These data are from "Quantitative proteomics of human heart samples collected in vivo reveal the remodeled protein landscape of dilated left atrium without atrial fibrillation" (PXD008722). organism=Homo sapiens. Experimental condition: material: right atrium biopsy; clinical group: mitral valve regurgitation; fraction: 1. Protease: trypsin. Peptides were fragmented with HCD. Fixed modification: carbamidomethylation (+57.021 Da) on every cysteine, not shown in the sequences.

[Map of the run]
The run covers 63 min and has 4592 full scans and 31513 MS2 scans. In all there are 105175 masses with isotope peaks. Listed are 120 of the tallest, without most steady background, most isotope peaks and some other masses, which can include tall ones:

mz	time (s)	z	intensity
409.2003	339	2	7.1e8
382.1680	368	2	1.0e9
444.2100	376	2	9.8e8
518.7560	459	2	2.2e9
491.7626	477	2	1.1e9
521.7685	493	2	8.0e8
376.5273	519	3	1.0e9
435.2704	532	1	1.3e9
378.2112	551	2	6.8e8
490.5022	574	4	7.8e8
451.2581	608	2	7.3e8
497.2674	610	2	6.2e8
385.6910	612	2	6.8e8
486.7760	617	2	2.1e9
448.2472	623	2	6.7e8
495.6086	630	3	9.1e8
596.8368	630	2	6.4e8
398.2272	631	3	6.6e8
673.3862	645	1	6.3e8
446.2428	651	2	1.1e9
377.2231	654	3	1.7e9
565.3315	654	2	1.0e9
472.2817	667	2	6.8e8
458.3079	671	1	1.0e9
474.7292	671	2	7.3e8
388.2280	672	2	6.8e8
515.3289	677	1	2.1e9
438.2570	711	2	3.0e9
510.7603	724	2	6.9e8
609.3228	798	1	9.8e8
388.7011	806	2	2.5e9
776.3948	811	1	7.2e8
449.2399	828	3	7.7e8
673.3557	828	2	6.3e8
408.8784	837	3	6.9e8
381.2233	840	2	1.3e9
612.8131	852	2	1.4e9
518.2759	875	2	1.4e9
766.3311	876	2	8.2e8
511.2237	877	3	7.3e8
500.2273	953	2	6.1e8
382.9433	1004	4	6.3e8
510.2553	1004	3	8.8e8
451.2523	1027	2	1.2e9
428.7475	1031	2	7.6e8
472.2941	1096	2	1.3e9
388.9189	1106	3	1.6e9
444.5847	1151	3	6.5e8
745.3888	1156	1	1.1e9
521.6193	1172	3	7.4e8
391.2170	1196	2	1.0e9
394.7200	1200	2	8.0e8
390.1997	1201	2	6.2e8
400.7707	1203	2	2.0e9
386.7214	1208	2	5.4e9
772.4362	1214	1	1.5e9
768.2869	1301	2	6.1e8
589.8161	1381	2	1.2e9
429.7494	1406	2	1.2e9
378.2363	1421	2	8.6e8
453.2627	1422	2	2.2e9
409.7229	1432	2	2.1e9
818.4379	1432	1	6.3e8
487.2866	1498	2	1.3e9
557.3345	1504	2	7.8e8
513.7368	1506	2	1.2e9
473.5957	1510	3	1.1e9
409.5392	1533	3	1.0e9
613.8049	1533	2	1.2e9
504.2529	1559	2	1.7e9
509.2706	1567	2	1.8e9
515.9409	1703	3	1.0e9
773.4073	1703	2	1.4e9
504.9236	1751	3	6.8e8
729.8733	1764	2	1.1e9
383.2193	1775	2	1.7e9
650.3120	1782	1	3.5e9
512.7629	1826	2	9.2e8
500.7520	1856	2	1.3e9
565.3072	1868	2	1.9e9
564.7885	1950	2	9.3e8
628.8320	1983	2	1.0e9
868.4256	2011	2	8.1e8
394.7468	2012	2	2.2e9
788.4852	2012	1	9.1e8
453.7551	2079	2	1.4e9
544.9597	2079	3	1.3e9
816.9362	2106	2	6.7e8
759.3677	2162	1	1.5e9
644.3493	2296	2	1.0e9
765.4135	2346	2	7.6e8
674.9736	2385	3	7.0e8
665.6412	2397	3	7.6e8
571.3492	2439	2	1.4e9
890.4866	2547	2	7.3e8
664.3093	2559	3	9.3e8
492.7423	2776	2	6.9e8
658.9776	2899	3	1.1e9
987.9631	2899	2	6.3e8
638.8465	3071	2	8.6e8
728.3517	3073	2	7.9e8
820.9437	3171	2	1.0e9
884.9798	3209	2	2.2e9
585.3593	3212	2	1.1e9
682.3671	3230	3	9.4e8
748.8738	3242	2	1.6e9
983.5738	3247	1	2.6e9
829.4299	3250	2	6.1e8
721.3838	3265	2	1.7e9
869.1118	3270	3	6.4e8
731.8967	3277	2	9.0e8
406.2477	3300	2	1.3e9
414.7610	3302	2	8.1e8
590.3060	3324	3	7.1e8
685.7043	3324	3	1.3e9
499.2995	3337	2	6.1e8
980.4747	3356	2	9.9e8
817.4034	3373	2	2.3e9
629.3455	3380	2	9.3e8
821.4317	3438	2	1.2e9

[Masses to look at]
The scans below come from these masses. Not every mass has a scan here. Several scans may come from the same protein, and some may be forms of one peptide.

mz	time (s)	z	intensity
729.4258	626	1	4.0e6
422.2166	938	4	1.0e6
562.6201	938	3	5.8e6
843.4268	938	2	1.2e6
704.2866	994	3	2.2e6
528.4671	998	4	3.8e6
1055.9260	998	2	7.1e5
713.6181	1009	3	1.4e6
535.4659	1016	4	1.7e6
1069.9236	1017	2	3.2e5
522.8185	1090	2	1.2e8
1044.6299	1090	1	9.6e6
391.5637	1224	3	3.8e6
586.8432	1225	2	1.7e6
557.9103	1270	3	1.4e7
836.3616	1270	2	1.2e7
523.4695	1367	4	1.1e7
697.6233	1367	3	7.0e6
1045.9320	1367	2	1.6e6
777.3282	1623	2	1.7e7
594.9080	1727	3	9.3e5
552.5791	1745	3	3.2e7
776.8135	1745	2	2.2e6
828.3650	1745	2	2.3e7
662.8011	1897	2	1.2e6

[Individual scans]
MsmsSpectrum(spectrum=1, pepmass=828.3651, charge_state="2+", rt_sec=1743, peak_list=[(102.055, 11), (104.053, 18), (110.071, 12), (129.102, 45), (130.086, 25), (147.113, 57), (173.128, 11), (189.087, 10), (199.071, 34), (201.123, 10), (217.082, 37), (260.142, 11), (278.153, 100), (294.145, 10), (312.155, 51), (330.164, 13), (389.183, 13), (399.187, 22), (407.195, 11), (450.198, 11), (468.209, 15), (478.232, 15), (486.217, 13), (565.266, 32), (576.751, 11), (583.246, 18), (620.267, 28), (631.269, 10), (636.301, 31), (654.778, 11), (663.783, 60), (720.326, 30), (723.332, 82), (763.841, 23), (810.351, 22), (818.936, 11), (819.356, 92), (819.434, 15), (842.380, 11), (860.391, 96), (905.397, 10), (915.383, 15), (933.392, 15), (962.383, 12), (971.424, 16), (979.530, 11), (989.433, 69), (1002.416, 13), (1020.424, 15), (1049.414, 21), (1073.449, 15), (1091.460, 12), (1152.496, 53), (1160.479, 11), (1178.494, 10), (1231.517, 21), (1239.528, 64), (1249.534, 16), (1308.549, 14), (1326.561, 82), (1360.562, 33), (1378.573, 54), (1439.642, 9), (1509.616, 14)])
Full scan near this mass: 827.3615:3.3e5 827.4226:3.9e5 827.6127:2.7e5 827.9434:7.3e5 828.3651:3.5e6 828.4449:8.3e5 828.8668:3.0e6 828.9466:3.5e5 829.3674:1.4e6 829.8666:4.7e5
Assignment: ESLSSYEHSASAEMK, high, 99%
Peak labels: 102.055: a1, 104.053: imm M, 110.071: imm H, 129.102: y1-18, 130.086: y1-17, 147.113: y1, 173.128: int. SL-28, 189.087: a2, 199.071: b2-18, 201.123: int. SL, 217.082: b2, 260.142: y2-18, 278.153: y2, 312.155: b3-18, 330.164: b3, 389.183: y3-18, 399.187: b4-18, 407.195: y3, 478.232: y4, 486.217: b5-18, 565.266: y5, 576.751: y10^2, 620.267: y11^2, 636.301: y6, 654.778: y12-18^2, 663.783: y12^2, 720.326: y13^2, 723.332: y7, 763.841: y14^2, 819.356: p-18^2, 842.380: y8-18, 860.391: y8, 905.397: a8, 915.383: b8-18, 933.392: b8, 971.424: y9-18, 989.433: y9, 1002.416: b9-18, 1020.424: b9, 1073.449: b10-18, 1091.460: b10, 1152.496: y10, 1160.479: b11-18, 1178.494: b11, 1231.517: b12-18, 1239.528: y11, 1249.534: b12, 1308.549: y12-18, 1326.561: y12, 1360.562: b13-18, 1378.573: b13, 1439.642: y13, 1509.616: b14

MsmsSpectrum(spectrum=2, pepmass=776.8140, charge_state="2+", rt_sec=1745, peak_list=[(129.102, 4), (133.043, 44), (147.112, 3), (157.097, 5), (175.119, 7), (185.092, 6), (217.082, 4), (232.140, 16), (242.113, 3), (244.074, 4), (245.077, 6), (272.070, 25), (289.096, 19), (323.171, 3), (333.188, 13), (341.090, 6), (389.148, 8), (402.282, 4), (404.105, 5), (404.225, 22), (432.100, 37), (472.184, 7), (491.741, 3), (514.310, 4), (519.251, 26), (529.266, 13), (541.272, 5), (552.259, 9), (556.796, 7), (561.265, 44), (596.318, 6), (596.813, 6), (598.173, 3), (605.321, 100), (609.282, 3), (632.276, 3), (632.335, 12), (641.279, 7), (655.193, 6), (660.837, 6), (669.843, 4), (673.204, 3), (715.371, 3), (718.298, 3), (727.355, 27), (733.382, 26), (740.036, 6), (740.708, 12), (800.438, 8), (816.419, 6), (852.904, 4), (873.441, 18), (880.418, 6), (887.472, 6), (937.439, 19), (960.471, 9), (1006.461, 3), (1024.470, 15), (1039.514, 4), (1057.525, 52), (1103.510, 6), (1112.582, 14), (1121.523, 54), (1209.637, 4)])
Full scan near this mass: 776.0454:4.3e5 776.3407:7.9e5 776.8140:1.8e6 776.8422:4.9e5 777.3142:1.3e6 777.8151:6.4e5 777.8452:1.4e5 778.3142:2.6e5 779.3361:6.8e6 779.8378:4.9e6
Assignment: CQ(-nh3)CPSGM(ox)TLDATGR, fairly high, 90%
Peak labels: 133.043: a1, 157.097: int. PS-28, 175.119: y1, 185.092: int. PS, 232.140: y2, 242.113: int. PSG, 244.074: a2, 272.070: b2, 333.188: y3, 389.148: int. PSGM(ox), 404.105: a3, 404.225: y4, 432.100: b3, 519.251: y5, 529.266: y11-64^2, 552.259: y11-18^2, 561.265: y11^2, 598.173: b5-18, 609.282: y12-64^2, 632.276: y12-18^2, 632.335: y6, 641.279: y12^2, 655.193: b6-18, 673.204: b6, 715.371: y7-18, 733.382: y7, 816.419: y8-64, 873.441: y9-64, 880.418: y8, 937.439: y9, 960.471: y10-64, 1006.461: y10-18, 1024.470: y10, 1057.525: y11-64, 1103.510: y11-18, 1121.523: y11

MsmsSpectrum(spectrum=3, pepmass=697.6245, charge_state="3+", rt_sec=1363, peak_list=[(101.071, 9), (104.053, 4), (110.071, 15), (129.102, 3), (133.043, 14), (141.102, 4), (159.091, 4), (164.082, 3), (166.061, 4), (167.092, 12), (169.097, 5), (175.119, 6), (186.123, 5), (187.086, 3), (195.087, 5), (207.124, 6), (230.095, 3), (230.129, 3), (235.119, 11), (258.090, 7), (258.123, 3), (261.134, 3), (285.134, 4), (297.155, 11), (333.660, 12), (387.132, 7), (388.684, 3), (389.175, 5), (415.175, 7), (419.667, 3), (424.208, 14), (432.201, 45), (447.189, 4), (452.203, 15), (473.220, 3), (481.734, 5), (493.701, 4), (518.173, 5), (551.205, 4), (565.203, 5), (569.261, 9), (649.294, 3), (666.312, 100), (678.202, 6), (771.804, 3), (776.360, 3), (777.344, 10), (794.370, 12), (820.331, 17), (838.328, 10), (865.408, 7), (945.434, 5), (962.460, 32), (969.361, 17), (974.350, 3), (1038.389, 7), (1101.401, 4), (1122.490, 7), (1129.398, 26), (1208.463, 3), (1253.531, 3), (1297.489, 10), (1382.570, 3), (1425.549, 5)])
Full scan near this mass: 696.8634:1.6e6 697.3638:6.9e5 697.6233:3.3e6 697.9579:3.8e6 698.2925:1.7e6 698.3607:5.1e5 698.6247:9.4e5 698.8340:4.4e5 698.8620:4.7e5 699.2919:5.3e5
Assignment: AWGHPCEMCPAQPHPCR, high, 99%
Peak labels: 101.071: imm Q, 104.053: imm M, 110.071: imm H, 133.043: imm C(cam), 141.102: int. PA-28, 159.091: imm W, 167.092: int. GH-28, 169.097: int. PA, 175.119: y1, 195.087: int. GH, 207.124: int. HP-28, 230.095: int. PC-28, 230.129: a2, 235.119: int. HP, 258.090: int. PC, 258.123: b2, 285.134: y4^2, 297.155: int. PAQ, 333.660: y5^2, 387.132: int. PCE, 389.175: y6-17^2, 415.175: y3-17, 419.667: b7^2, 424.208: a4, 432.201: y3, 452.203: b4, 473.220: y8-17^2, 481.734: y8^2, 518.173: int. PCEM, 565.203: b9^2, 569.261: y4, 666.312: y5, 678.202: int. PCEMC, 771.804: y12^2, 777.344: y6-17, 794.370: y6, 820.331: y13^2, 838.328: b7, 865.408: y7, 945.434: y8-17, 962.460: y8, 969.361: b8, 1101.401: a9, 1122.490: y9, 1129.398: b9, 1253.531: y10, 1297.489: b11, 1382.570: y11, 1425.549: b12

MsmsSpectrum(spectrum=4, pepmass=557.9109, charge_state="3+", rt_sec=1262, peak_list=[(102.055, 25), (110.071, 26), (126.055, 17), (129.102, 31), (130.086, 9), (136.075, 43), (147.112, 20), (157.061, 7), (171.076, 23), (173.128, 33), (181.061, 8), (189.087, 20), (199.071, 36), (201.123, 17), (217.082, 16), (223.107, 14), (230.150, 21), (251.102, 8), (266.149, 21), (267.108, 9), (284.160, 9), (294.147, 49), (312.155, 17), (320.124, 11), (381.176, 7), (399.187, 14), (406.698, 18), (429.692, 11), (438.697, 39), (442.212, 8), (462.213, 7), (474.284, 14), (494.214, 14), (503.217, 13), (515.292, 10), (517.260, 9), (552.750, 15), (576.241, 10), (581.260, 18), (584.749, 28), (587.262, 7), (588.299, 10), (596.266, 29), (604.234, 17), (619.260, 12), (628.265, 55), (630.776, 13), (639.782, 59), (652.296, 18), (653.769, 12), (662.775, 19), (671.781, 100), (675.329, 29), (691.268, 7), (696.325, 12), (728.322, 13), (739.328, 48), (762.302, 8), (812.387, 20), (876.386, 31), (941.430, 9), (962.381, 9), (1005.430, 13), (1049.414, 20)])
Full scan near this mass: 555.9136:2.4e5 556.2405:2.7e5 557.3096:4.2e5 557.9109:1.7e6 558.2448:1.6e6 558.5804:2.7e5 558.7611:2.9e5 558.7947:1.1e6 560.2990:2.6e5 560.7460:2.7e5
Compared with scan 1, the neutral mass is about 16.00 Da heavier. The peaks in common include that scan's b2 and y1. Moved by the same mass: scan 1's y2 to 294.147, y5 to 581.260, y6 to 652.296, y7 to 739.328, y8 to 876.386.
Assignment: ESLSSYEHSASAEM(ox)K, high, 99%
Peak labels: 102.055: a1, 110.071: imm H, 129.102: y1-18, 130.086: y1-17, 136.075: imm Y, 147.112: y1, 173.128: int. SL-28, 189.087: a2, 199.071: b2-18, 201.123: int. SL, 217.082: b2, 223.107: int. SY-28, 230.150: y2-64, 251.102: int. SY, 267.108: int. EH, 294.147: y2, 312.155: b3-18, 399.187: b4-18, 406.698: y8-64^2, 429.692: y8-18^2, 438.697: y8^2, 494.214: y9-18^2, 503.217: y9^2, 517.260: y5-64, 552.750: y10-64^2, 576.241: y10-17^2, 581.260: y5, 584.749: y10^2, 588.299: y6-64, 596.266: y11-64^2, 619.260: y11-18^2, 628.265: y11^2, 639.782: y12-64^2, 652.296: y6, 662.775: y12-18^2, 671.781: y12^2, 675.329: y7-64, 696.325: y13-64^2, 728.322: y13^2, 739.328: y7, 812.387: y8-64, 876.386: y8, 941.430: y9-64, 1005.430: y9

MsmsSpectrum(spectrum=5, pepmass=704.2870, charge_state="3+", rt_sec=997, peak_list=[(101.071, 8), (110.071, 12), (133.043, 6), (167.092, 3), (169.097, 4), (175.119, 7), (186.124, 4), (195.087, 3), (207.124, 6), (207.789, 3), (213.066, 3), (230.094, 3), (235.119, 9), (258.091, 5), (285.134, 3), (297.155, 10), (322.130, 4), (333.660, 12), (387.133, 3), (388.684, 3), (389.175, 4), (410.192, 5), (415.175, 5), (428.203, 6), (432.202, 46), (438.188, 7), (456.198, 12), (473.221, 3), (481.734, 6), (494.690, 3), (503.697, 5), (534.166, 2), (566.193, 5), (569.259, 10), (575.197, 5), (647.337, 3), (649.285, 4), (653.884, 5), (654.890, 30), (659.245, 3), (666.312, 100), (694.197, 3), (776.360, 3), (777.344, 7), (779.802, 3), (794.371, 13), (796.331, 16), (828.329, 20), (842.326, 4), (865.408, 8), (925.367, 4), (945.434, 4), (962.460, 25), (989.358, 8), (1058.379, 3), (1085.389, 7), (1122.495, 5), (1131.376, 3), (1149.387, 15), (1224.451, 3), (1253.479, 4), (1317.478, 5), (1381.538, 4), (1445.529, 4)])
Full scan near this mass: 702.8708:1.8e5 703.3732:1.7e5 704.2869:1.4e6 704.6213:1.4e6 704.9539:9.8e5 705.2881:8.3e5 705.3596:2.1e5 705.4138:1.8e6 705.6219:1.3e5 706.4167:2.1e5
Compared with scan 3, this peptide measures about 19.99 Da heavier. Shared peaks include that scan's y4^2, y5, y5^2, y6, y7, y8, y8^2 and y9. Shifted by that mass, divided by the ion's charge: scan 3's b8 to 989.358, b9 to 1149.387, b9^2 to 575.197, b11 to 1317.478, b12 to 1445.529.
Assignment: AW(kyn)GHPCEM(ox)CPAQPHPCR, fairly high, 85%; alternatively something else, very low, 15%
Peak labels: 101.071: imm Q, 110.071: imm H, 133.043: imm C(cam), 167.092: int. GH-28, 169.097: int. PA, 175.119: y1, 195.087: int. GH, 207.124: int. HP-28, 230.094: int. PC-28, 235.119: int. HP, 258.091: int. PC, 285.134: y4^2, 297.155: int. PAQ, 333.660: y5^2, 387.133: int. PCE, 389.175: y6-17^2, 415.175: y3-17, 428.203: a4, 432.202: y3, 438.188: b4-18, 456.198: b4, 473.221: y8-17^2, 481.734: y8^2, 534.166: int. PCEM(ox), 566.193: b9-18^2, 569.259: y4, 575.197: b9^2, 649.285: y5-17, 659.245: b11^2, 666.312: y5, 694.197: int. PCEM(ox)C, 777.344: y6-17, 779.802: y12^2, 794.371: y6, 796.331: y13-64^2, 828.329: y13^2, 842.326: b7, 865.408: y7, 925.367: y15^2, 945.434: y8-17, 962.460: y8, 989.358: b8, 1085.389: b9-64, 1122.495: y9, 1131.376: b9-18, 1149.387: b9, 1253.479: b11-64, 1317.478: b11, 1381.538: y11-17, 1445.529: b12

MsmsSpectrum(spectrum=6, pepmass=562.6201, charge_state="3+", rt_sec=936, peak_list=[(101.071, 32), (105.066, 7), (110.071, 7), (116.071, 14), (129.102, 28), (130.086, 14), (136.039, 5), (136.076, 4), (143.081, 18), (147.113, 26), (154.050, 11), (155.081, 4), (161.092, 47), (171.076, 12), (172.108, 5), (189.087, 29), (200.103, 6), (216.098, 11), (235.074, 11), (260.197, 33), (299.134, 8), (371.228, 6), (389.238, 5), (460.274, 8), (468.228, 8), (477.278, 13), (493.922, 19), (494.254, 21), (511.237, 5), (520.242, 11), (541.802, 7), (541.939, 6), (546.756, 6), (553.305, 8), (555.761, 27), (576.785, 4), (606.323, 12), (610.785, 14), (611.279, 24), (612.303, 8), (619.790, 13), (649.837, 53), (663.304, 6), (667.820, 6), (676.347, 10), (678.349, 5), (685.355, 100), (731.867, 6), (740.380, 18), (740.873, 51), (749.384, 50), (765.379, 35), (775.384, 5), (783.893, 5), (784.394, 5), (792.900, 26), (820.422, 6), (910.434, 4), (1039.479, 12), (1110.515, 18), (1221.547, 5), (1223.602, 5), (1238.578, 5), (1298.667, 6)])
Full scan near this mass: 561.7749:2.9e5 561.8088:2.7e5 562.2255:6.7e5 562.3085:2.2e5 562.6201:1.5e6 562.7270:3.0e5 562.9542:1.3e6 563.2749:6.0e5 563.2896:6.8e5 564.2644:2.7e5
Assignment: TSQASEEVRTHAEIK, high, 99%
Peak labels: 101.071: imm Q, 110.071: imm H, 129.102: y1-18, 130.086: y1-17, 147.113: y1, 161.092: a2, 171.076: b2-18, 172.108: int. QA-28, 189.087: b2, 200.103: int. QA, 216.098: int. SQ, 260.197: y2, 299.134: b3-18, 371.228: y3-18, 389.238: y3, 460.274: y4, 477.278: y8^2, 541.802: y9^2, 606.323: y10^2, 649.837: y11^2, 676.347: y12-18^2, 685.355: y12^2, 740.380: y13-18^2, 740.873: y13-17^2, 749.384: y13^2, 783.893: y14-18^2, 784.394: y14-17^2, 792.900: y14^2, 1298.667: y11

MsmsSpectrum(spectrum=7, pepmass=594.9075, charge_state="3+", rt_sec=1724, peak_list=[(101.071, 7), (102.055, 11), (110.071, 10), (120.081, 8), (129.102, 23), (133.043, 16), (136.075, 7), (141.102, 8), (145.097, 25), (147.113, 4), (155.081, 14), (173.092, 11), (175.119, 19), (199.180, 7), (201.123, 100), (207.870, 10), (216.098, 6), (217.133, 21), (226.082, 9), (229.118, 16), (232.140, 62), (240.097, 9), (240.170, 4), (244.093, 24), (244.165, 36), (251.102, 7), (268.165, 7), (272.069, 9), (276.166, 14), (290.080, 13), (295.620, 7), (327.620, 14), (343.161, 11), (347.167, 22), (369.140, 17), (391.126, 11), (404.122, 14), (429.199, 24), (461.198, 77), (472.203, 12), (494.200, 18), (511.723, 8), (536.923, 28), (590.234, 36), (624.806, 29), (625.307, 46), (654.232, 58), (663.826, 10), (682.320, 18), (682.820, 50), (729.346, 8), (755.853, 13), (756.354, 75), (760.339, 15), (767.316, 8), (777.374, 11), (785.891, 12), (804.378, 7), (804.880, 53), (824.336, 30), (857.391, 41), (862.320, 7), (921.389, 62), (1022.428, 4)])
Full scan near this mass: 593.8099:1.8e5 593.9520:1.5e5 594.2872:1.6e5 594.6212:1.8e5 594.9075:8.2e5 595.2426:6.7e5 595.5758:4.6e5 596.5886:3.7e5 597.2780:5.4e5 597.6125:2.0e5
Assignment: DINECETPGICM(ox)N(deam)GR, high, 99%
Peak labels: 102.055: imm E, 133.043: imm C(cam), 175.119: y1, 201.123: a2, 229.118: b2, 232.140: y2, 268.165: int. PGI, 295.620: y5-64^2, 327.620: y5^2, 343.161: b3, 347.167: y3, 391.126: int. CET, 404.122: int. NEC, 429.199: y8-64^2, 461.198: y8^2, 472.203: b4, 494.200: y4, 511.723: y9^2, 590.234: y5-64, 654.232: y5, 760.339: y7-64, 767.316: y6, 824.336: y7, 857.391: y8-64, 862.320: b7, 921.389: y8, 1022.428: y9

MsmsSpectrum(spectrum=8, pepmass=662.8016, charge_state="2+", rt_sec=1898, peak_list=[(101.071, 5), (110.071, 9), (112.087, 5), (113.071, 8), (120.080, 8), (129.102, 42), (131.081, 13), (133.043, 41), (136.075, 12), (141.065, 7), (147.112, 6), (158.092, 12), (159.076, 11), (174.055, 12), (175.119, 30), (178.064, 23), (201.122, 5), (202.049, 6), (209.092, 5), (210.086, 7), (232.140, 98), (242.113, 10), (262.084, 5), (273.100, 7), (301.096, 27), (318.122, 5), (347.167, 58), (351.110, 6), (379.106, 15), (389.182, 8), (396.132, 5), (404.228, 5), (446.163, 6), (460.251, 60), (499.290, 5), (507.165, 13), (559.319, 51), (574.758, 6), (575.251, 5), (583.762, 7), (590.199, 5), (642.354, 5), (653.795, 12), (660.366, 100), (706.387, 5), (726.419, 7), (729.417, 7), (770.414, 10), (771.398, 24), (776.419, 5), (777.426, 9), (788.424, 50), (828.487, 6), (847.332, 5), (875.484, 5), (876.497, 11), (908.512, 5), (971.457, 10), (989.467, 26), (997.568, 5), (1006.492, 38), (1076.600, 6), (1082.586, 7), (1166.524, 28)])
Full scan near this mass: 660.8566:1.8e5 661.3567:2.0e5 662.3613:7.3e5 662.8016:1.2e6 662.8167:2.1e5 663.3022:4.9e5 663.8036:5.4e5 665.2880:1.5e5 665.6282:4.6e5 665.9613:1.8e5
Assignment: GTCW(diox)QTVIDGR, fairly high, 90%
Peak labels: 101.071: imm Q, 112.087: imm R-17, 131.081: a2, 133.043: imm C(cam), 141.065: b2-18, 158.092: y1-17, 159.076: b2, 175.119: y1, 201.122: int. TV, 232.140: y2, 262.084: int. TC, 301.096: b3-18, 347.167: y3, 351.110: int. CW(diox)-28, 379.106: int. CW(diox), 460.251: y4, 507.165: int. CW(diox)Q, 559.319: y5, 574.758: y9-18^2, 575.251: y9-17^2, 583.762: y9^2, 642.354: y6-18, 653.795: p-18^2, 660.366: y6, 770.414: y7-18, 771.398: y7-17, 788.424: y7, 847.332: b7-18, 989.467: y8-17, 1006.492: y8, 1166.524: y9

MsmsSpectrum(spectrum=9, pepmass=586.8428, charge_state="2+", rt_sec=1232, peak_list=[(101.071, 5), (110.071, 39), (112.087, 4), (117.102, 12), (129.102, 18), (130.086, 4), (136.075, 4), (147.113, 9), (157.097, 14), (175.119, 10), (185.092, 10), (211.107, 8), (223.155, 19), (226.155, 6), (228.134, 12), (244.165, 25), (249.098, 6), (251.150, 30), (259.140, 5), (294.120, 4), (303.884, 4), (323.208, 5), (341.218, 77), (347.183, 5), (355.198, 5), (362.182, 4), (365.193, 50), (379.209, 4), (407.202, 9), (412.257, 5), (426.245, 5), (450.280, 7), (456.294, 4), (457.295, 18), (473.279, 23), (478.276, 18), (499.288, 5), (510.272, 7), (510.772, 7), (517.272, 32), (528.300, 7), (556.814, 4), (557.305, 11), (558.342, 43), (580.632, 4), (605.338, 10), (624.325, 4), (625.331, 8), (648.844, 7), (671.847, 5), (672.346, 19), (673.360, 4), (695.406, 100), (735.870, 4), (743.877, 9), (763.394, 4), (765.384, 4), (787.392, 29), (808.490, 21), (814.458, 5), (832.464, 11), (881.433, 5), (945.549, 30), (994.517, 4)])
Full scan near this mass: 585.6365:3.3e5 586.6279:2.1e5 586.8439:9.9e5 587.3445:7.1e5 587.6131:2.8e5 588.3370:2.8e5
Assignment: VQHLPVSAPPK, high, 99%
Peak labels: 101.071: imm Q, 110.071: imm H, 129.102: y1-18, 130.086: y1-17, 147.113: y1, 211.107: b2-17, 223.155: int. HL-28, 226.155: y2-18, 228.134: b2, 244.165: y2, 251.150: int. HL, 323.208: y3-18, 341.218: y3, 347.183: b3-18, 355.198: int. PVSA, 365.193: b3, 379.209: int. QHL, 412.257: y4, 450.280: a4, 473.279: y9^2, 478.276: b4, 499.288: y5, 528.300: y10-18^2, 695.406: y7, 808.490: y8, 814.458: b8-18, 832.464: b8, 945.549: y9

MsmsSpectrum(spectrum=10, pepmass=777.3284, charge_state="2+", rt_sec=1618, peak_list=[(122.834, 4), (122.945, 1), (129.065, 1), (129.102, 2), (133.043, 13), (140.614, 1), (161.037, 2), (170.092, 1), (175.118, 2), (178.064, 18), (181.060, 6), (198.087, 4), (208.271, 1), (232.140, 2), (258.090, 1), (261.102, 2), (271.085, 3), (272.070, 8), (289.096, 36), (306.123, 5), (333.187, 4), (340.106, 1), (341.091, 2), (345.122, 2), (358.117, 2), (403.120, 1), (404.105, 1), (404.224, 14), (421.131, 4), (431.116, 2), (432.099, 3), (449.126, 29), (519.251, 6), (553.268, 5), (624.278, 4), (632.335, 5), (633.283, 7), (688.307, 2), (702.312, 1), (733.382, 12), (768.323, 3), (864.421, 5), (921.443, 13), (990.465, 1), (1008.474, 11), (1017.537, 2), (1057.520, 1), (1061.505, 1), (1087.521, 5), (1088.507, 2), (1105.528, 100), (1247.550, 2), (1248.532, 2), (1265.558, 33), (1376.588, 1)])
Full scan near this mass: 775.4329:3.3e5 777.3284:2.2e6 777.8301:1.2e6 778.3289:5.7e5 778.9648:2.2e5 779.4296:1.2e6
Relative to scan 2, this peptide measures about 1.03 Da heavier. Shared peaks include that scan's y1, y2, y3, y4, y5, y6 and y7.
Assignment: CQCPSGMTLDATGR, high, 99%
Peak labels: 133.043: a1, 175.118: y1, 232.140: y2, 258.090: int. CP, 261.102: a2, 271.085: b2-18, 272.070: b2-17, 289.096: b2, 333.187: y3, 345.122: int. CPS, 404.224: y4, 421.131: a3, 431.116: b3-18, 432.099: b3-17, 449.126: b3, 519.251: y5, 553.268: y11^2, 624.278: y12-18^2, 632.335: y6, 633.283: y12^2, 688.307: y13-18^2, 733.382: y7, 768.323: p-18^2, 864.421: y8, 921.443: y9, 990.465: y10-18, 1008.474: y10, 1087.521: y11-18, 1088.507: y11-17, 1105.528: y11, 1247.550: y12-18, 1248.532: y12-17, 1265.558: y12, 1376.588: y13-17

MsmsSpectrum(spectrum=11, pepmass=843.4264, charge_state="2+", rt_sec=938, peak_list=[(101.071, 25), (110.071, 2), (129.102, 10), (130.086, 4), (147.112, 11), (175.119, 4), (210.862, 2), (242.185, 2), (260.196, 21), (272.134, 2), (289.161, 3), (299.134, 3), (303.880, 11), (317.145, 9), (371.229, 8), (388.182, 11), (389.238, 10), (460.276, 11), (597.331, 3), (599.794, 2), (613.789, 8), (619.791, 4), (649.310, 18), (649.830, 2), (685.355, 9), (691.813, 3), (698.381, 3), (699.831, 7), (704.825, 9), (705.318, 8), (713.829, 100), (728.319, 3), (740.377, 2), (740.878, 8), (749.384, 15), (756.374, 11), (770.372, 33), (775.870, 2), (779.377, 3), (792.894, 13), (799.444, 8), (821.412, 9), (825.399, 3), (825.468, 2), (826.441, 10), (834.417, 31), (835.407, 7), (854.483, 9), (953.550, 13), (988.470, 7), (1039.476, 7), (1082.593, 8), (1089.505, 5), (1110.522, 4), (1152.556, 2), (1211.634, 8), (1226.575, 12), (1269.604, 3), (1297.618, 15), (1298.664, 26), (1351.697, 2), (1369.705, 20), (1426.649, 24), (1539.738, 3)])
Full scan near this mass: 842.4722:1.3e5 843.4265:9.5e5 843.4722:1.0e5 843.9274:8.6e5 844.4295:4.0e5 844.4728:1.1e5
Same neutral mass as scan 6, at another charge and at about the same time. Shared peaks include scan 6's y1, y2, y3, y4, y11, y12^2, y13^2 and y14^2.
Assignment: TSQASEEVRTHAEIK, high, 99%
Peak labels: 101.071: imm Q, 110.071: imm H, 129.102: y1-18, 130.086: y1-17, 147.112: y1, 242.185: y2-18, 260.196: y2, 299.134: b3-18, 317.145: b3, 371.229: y3-18, 388.182: b4, 389.238: y3, 460.276: y4, 597.331: y5, 613.789: b11^2, 649.310: b12^2, 685.355: y12^2, 698.381: y6, 704.825: b13-18^2, 705.318: b13-17^2, 713.829: b13^2, 740.377: y13-18^2, 740.878: y13-17^2, 749.384: y13^2, 770.372: b14^2, 792.894: y14^2, 834.417: p-18^2, 854.483: y7, 953.550: y8, 988.470: b9, 1082.593: y9, 1089.505: b10, 1211.634: y10, 1226.575: b11, 1297.618: b12, 1298.664: y11, 1351.697: y12-18, 1369.705: y12, 1426.649: b13, 1539.738: b14

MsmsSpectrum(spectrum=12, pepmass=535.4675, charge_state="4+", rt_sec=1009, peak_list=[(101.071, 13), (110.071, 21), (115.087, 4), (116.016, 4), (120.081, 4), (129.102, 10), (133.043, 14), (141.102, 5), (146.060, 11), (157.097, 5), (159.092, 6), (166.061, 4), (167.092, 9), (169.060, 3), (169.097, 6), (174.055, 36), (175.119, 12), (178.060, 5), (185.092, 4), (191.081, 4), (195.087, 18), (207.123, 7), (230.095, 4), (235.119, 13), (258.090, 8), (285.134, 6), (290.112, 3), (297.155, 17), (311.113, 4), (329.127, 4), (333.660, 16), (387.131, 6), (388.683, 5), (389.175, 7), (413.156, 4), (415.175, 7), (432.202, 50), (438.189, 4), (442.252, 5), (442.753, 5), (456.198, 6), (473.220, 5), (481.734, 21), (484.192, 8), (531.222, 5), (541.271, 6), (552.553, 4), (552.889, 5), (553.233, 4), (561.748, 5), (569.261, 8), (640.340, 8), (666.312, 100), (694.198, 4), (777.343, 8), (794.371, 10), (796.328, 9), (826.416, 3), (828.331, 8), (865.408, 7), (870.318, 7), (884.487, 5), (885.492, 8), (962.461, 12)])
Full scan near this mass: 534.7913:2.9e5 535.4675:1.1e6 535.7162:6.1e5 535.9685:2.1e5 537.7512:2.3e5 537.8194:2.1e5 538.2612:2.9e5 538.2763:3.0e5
Against scan 5, the neutral mass is about 28.00 Da heavier. Recurring here: that scan's y4^2, y5, y5^2, y6, y7, y8, y8^2 and y13^2. Moved by the same mass: scan 5's b4 to 484.192, b7 to 870.318.
Assignment: AW(diox)GHPCEM(ox)CPAQPHPCR, fairly high, 85%; alternatively something else, very low, 15%
Peak labels: 101.071: imm Q, 110.071: imm H, 133.043: imm C(cam), 141.102: int. PA-28, 159.092: imm W, 167.092: int. GH-28, 169.097: int. PA, 175.119: y1, 195.087: int. GH, 207.123: int. HP-28, 230.095: int. PC-28, 235.119: int. HP, 258.090: int. PC, 285.134: y4^2, 290.112: b2, 297.155: int. PAQ, 329.127: b3-18, 333.660: y5^2, 387.131: int. PCE, 389.175: y6-17^2, 413.156: int. W(diox)GH, 415.175: y3-17, 432.202: y3, 456.198: a4, 473.220: y8-17^2, 481.734: y8^2, 484.192: b4, 552.553: y13^3, 552.889: y13^3 M+1, 553.233: y9-17^2, 561.748: y9^2, 569.261: y4, 666.312: y5, 694.198: int. PCEM(ox)C, 777.343: y6-17, 794.371: y6, 796.328: y13-64^2, 828.331: y13^2, 865.408: y7, 870.318: b7, 962.461: y8

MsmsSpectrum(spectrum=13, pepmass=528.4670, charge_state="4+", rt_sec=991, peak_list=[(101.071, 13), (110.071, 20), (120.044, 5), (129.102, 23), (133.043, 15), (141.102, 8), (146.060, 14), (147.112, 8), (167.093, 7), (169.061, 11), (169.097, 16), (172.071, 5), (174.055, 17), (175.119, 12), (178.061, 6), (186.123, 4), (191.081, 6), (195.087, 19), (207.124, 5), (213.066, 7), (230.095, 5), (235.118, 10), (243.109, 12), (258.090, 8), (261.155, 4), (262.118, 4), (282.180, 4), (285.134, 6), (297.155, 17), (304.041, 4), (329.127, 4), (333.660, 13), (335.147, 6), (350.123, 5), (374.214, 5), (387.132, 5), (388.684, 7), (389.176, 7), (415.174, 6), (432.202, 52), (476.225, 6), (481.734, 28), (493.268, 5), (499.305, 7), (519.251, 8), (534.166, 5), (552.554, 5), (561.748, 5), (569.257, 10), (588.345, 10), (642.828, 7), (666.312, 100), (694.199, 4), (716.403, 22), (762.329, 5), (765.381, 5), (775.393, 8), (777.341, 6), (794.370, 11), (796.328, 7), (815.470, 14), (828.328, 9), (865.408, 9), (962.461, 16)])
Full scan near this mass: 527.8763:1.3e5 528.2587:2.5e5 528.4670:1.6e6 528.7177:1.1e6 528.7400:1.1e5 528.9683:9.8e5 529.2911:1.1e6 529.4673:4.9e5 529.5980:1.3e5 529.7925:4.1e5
The same neutral mass as scan 5, at another charge and at about the same time. Recurring here: scan 5's y4^2, y5, y5^2, y6, y7, y8, y8^2 and y13^2.
Assignment: AW(kyn)GHPCEM(ox)CPAQPHPCR, medium, 80%; alternatively AW(kyn)GHP(ox)CEMCPAQPHPCR, very low, 5%; alternatively something else, very low, 15%
Positional isomers that this scan does not fully resolve.
Peak labels under the best match: 101.071: imm Q, 110.071: imm H, 133.043: imm C(cam), 141.102: int. PA-28, 167.093: int. GH-28, 169.097: int. PA, 175.119: y1, 195.087: int. GH, 207.124: int. HP-28, 230.095: int. PC-28, 235.118: int. HP, 258.090: int. PC, 262.118: b2, 285.134: y4^2, 297.155: int. PAQ, 329.127: int. CPA, 333.660: y5^2, 335.147: y2, 387.132: int. PCE, 389.176: y6-17^2, 415.174: y3-17, 432.202: y3, 481.734: y8^2, 534.166: int. PCEM(ox), 552.554: y13^3, 561.748: y9^2, 569.257: y4, 666.312: y5, 694.199: int. PCEM(ox)C, 777.341: y6-17, 794.370: y6, 796.328: y13-64^2, 828.328: y13^2, 865.408: y7, 962.461: y8

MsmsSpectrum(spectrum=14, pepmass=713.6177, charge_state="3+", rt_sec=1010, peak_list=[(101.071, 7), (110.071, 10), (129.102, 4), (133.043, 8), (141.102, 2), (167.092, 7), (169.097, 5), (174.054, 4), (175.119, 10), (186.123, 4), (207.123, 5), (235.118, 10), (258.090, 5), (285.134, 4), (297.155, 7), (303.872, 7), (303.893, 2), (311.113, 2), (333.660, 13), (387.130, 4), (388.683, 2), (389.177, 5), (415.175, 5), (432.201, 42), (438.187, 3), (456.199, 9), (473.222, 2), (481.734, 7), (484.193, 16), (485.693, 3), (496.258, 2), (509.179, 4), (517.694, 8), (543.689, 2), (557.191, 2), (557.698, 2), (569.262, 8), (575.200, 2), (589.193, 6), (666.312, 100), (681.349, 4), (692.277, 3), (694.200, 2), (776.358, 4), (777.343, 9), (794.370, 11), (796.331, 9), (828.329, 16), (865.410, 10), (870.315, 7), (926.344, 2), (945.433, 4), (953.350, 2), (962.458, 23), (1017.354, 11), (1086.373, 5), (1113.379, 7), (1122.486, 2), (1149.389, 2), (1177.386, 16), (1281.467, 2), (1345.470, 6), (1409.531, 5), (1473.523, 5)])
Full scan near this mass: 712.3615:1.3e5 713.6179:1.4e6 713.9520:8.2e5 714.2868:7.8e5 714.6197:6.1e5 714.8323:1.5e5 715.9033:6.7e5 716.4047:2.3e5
The same neutral mass as scan 12, in a different charge state and at about the same time. The peaks in common include scan 12's y4^2, y5, y5^2, y6, y7, y8, y8^2 and y13^2.
Assignment: AW(diox)GHPCEM(ox)CPAQPHPCR, fairly high, 85%; alternatively something else, very low, 15%
Peak labels: 101.071: imm Q, 110.071: imm H, 133.043: imm C(cam), 141.102: int. PA-28, 169.097: int. PA, 175.119: y1, 207.123: int. HP-28, 235.118: int. HP, 258.090: int. PC, 285.134: y4^2, 297.155: int. PAQ, 333.660: y5^2, 387.130: int. PCE, 389.177: y6-17^2, 415.175: y3-17, 432.201: y3, 456.199: a4, 473.222: y8-17^2, 481.734: y8^2, 484.193: b4, 509.179: b8^2, 569.262: y4, 589.193: b9^2, 666.312: y5, 694.200: int. PCEM(ox)C, 777.343: y6-17, 794.370: y6, 796.331: y13-64^2, 828.329: y13^2, 865.410: y7, 870.315: b7, 945.433: y8-17, 953.350: b8-64, 962.458: y8, 1017.354: b8, 1113.379: b9-64, 1122.486: y9, 1149.389: a9, 1177.386: b9, 1281.467: b11-64, 1345.470: b11, 1409.531: b12-64, 1473.523: b12

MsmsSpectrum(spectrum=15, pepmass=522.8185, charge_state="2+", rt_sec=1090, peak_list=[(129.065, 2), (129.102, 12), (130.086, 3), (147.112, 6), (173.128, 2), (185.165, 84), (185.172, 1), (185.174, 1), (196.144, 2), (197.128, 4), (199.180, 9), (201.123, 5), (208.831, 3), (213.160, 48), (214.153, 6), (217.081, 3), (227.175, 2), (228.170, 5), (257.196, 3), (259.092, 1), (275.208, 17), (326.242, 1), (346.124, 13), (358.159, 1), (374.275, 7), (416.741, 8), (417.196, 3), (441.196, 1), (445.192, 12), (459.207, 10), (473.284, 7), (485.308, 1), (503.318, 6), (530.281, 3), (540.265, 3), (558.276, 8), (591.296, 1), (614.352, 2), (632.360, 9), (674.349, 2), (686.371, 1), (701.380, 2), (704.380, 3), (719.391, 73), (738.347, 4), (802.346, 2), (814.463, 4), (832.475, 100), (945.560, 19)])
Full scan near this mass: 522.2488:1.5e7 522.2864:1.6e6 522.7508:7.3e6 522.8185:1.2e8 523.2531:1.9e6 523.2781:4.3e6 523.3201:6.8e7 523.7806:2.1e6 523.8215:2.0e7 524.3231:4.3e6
Assignment: VLISEEVKK, high, 99%
Peak labels: 129.102: y1-18, 130.086: y1-17, 147.112: y1, 173.128: int. IS-28, 185.165: a2, 199.180: int. LI-28, 201.123: int. IS, 213.160: b2, 217.081: int. SE, 227.175: int. LI, 228.170: int. VK, 257.196: y2-18, 259.092: int. EE, 275.208: y2, 326.242: b3, 346.124: int. SEE, 358.159: int. EEV, 374.275: y3, 416.741: y7^2, 445.192: int. SEEV, 459.207: int. ISEE, 473.284: y8^2, 485.308: y4-18, 503.318: y4, 614.352: y5-18, 632.360: y5, 701.380: y6-18, 719.391: y6, 814.463: y7-18, 832.475: y7, 945.560: y8

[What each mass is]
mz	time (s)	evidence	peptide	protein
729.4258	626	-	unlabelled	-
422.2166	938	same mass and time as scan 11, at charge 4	TSQASEEVRTHAEIK	TTN
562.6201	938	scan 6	TSQASEEVRTHAEIK	TTN
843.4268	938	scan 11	TSQASEEVRTHAEIK	TTN
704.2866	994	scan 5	AW(kyn)GHPCEM(ox)CPAQPHPCR	FBN1
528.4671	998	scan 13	AW(kyn)GHPCEM(ox)CPAQPHPCR (site uncertain)	FBN1
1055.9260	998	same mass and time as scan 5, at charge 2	AW(kyn)GHPCEM(ox)CPAQPHPCR	FBN1
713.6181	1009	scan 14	AW(diox)GHPCEM(ox)CPAQPHPCR	FBN1
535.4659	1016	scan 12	AW(diox)GHPCEM(ox)CPAQPHPCR	FBN1
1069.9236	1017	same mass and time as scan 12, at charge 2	AW(diox)GHPCEM(ox)CPAQPHPCR	FBN1
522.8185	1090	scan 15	VLISEEVKK	TTN
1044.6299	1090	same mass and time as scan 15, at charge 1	VLISEEVKK	TTN
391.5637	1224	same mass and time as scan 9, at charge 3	VQHLPVSAPPK	TTN
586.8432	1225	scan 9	VQHLPVSAPPK	TTN
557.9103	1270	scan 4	ESLSSYEHSASAEM(ox)K	TTN
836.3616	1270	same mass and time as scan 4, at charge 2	ESLSSYEHSASAEM(ox)K	TTN
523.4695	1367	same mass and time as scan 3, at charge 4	AWGHPCEMCPAQPHPCR	FBN1
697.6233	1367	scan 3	AWGHPCEMCPAQPHPCR	FBN1
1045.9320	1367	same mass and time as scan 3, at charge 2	AWGHPCEMCPAQPHPCR	FBN1
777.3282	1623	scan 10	CQCPSGMTLDATGR	FBN1
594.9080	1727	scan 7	DINECETPGICM(ox)N(deam)GR	FBN1
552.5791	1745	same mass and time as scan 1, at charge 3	ESLSSYEHSASAEMK	TTN
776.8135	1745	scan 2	CQ(-nh3)CPSGM(ox)TLDATGR	FBN1
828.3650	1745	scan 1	ESLSSYEHSASAEMK	TTN
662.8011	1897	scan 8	GTCW(diox)QTVIDGR	FBN1

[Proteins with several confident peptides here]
- Scans 1, 4, 6, 9, 11 and 15: 4 peptides of Titin (TTN, Q8WZ42). These scans cover residues 33450-33464, 33636-33646, 33929-33937 and 33955-33969 of its 34350 residues.
- Scans 2, 3, 5, 7, 8, 10, 12, 13 and 14: 4 peptides of Fibrillin-1 (FBN1, P35555). These scans cover residues 216-232, 613-627, 851-861 and 935-948 of its 2871 residues.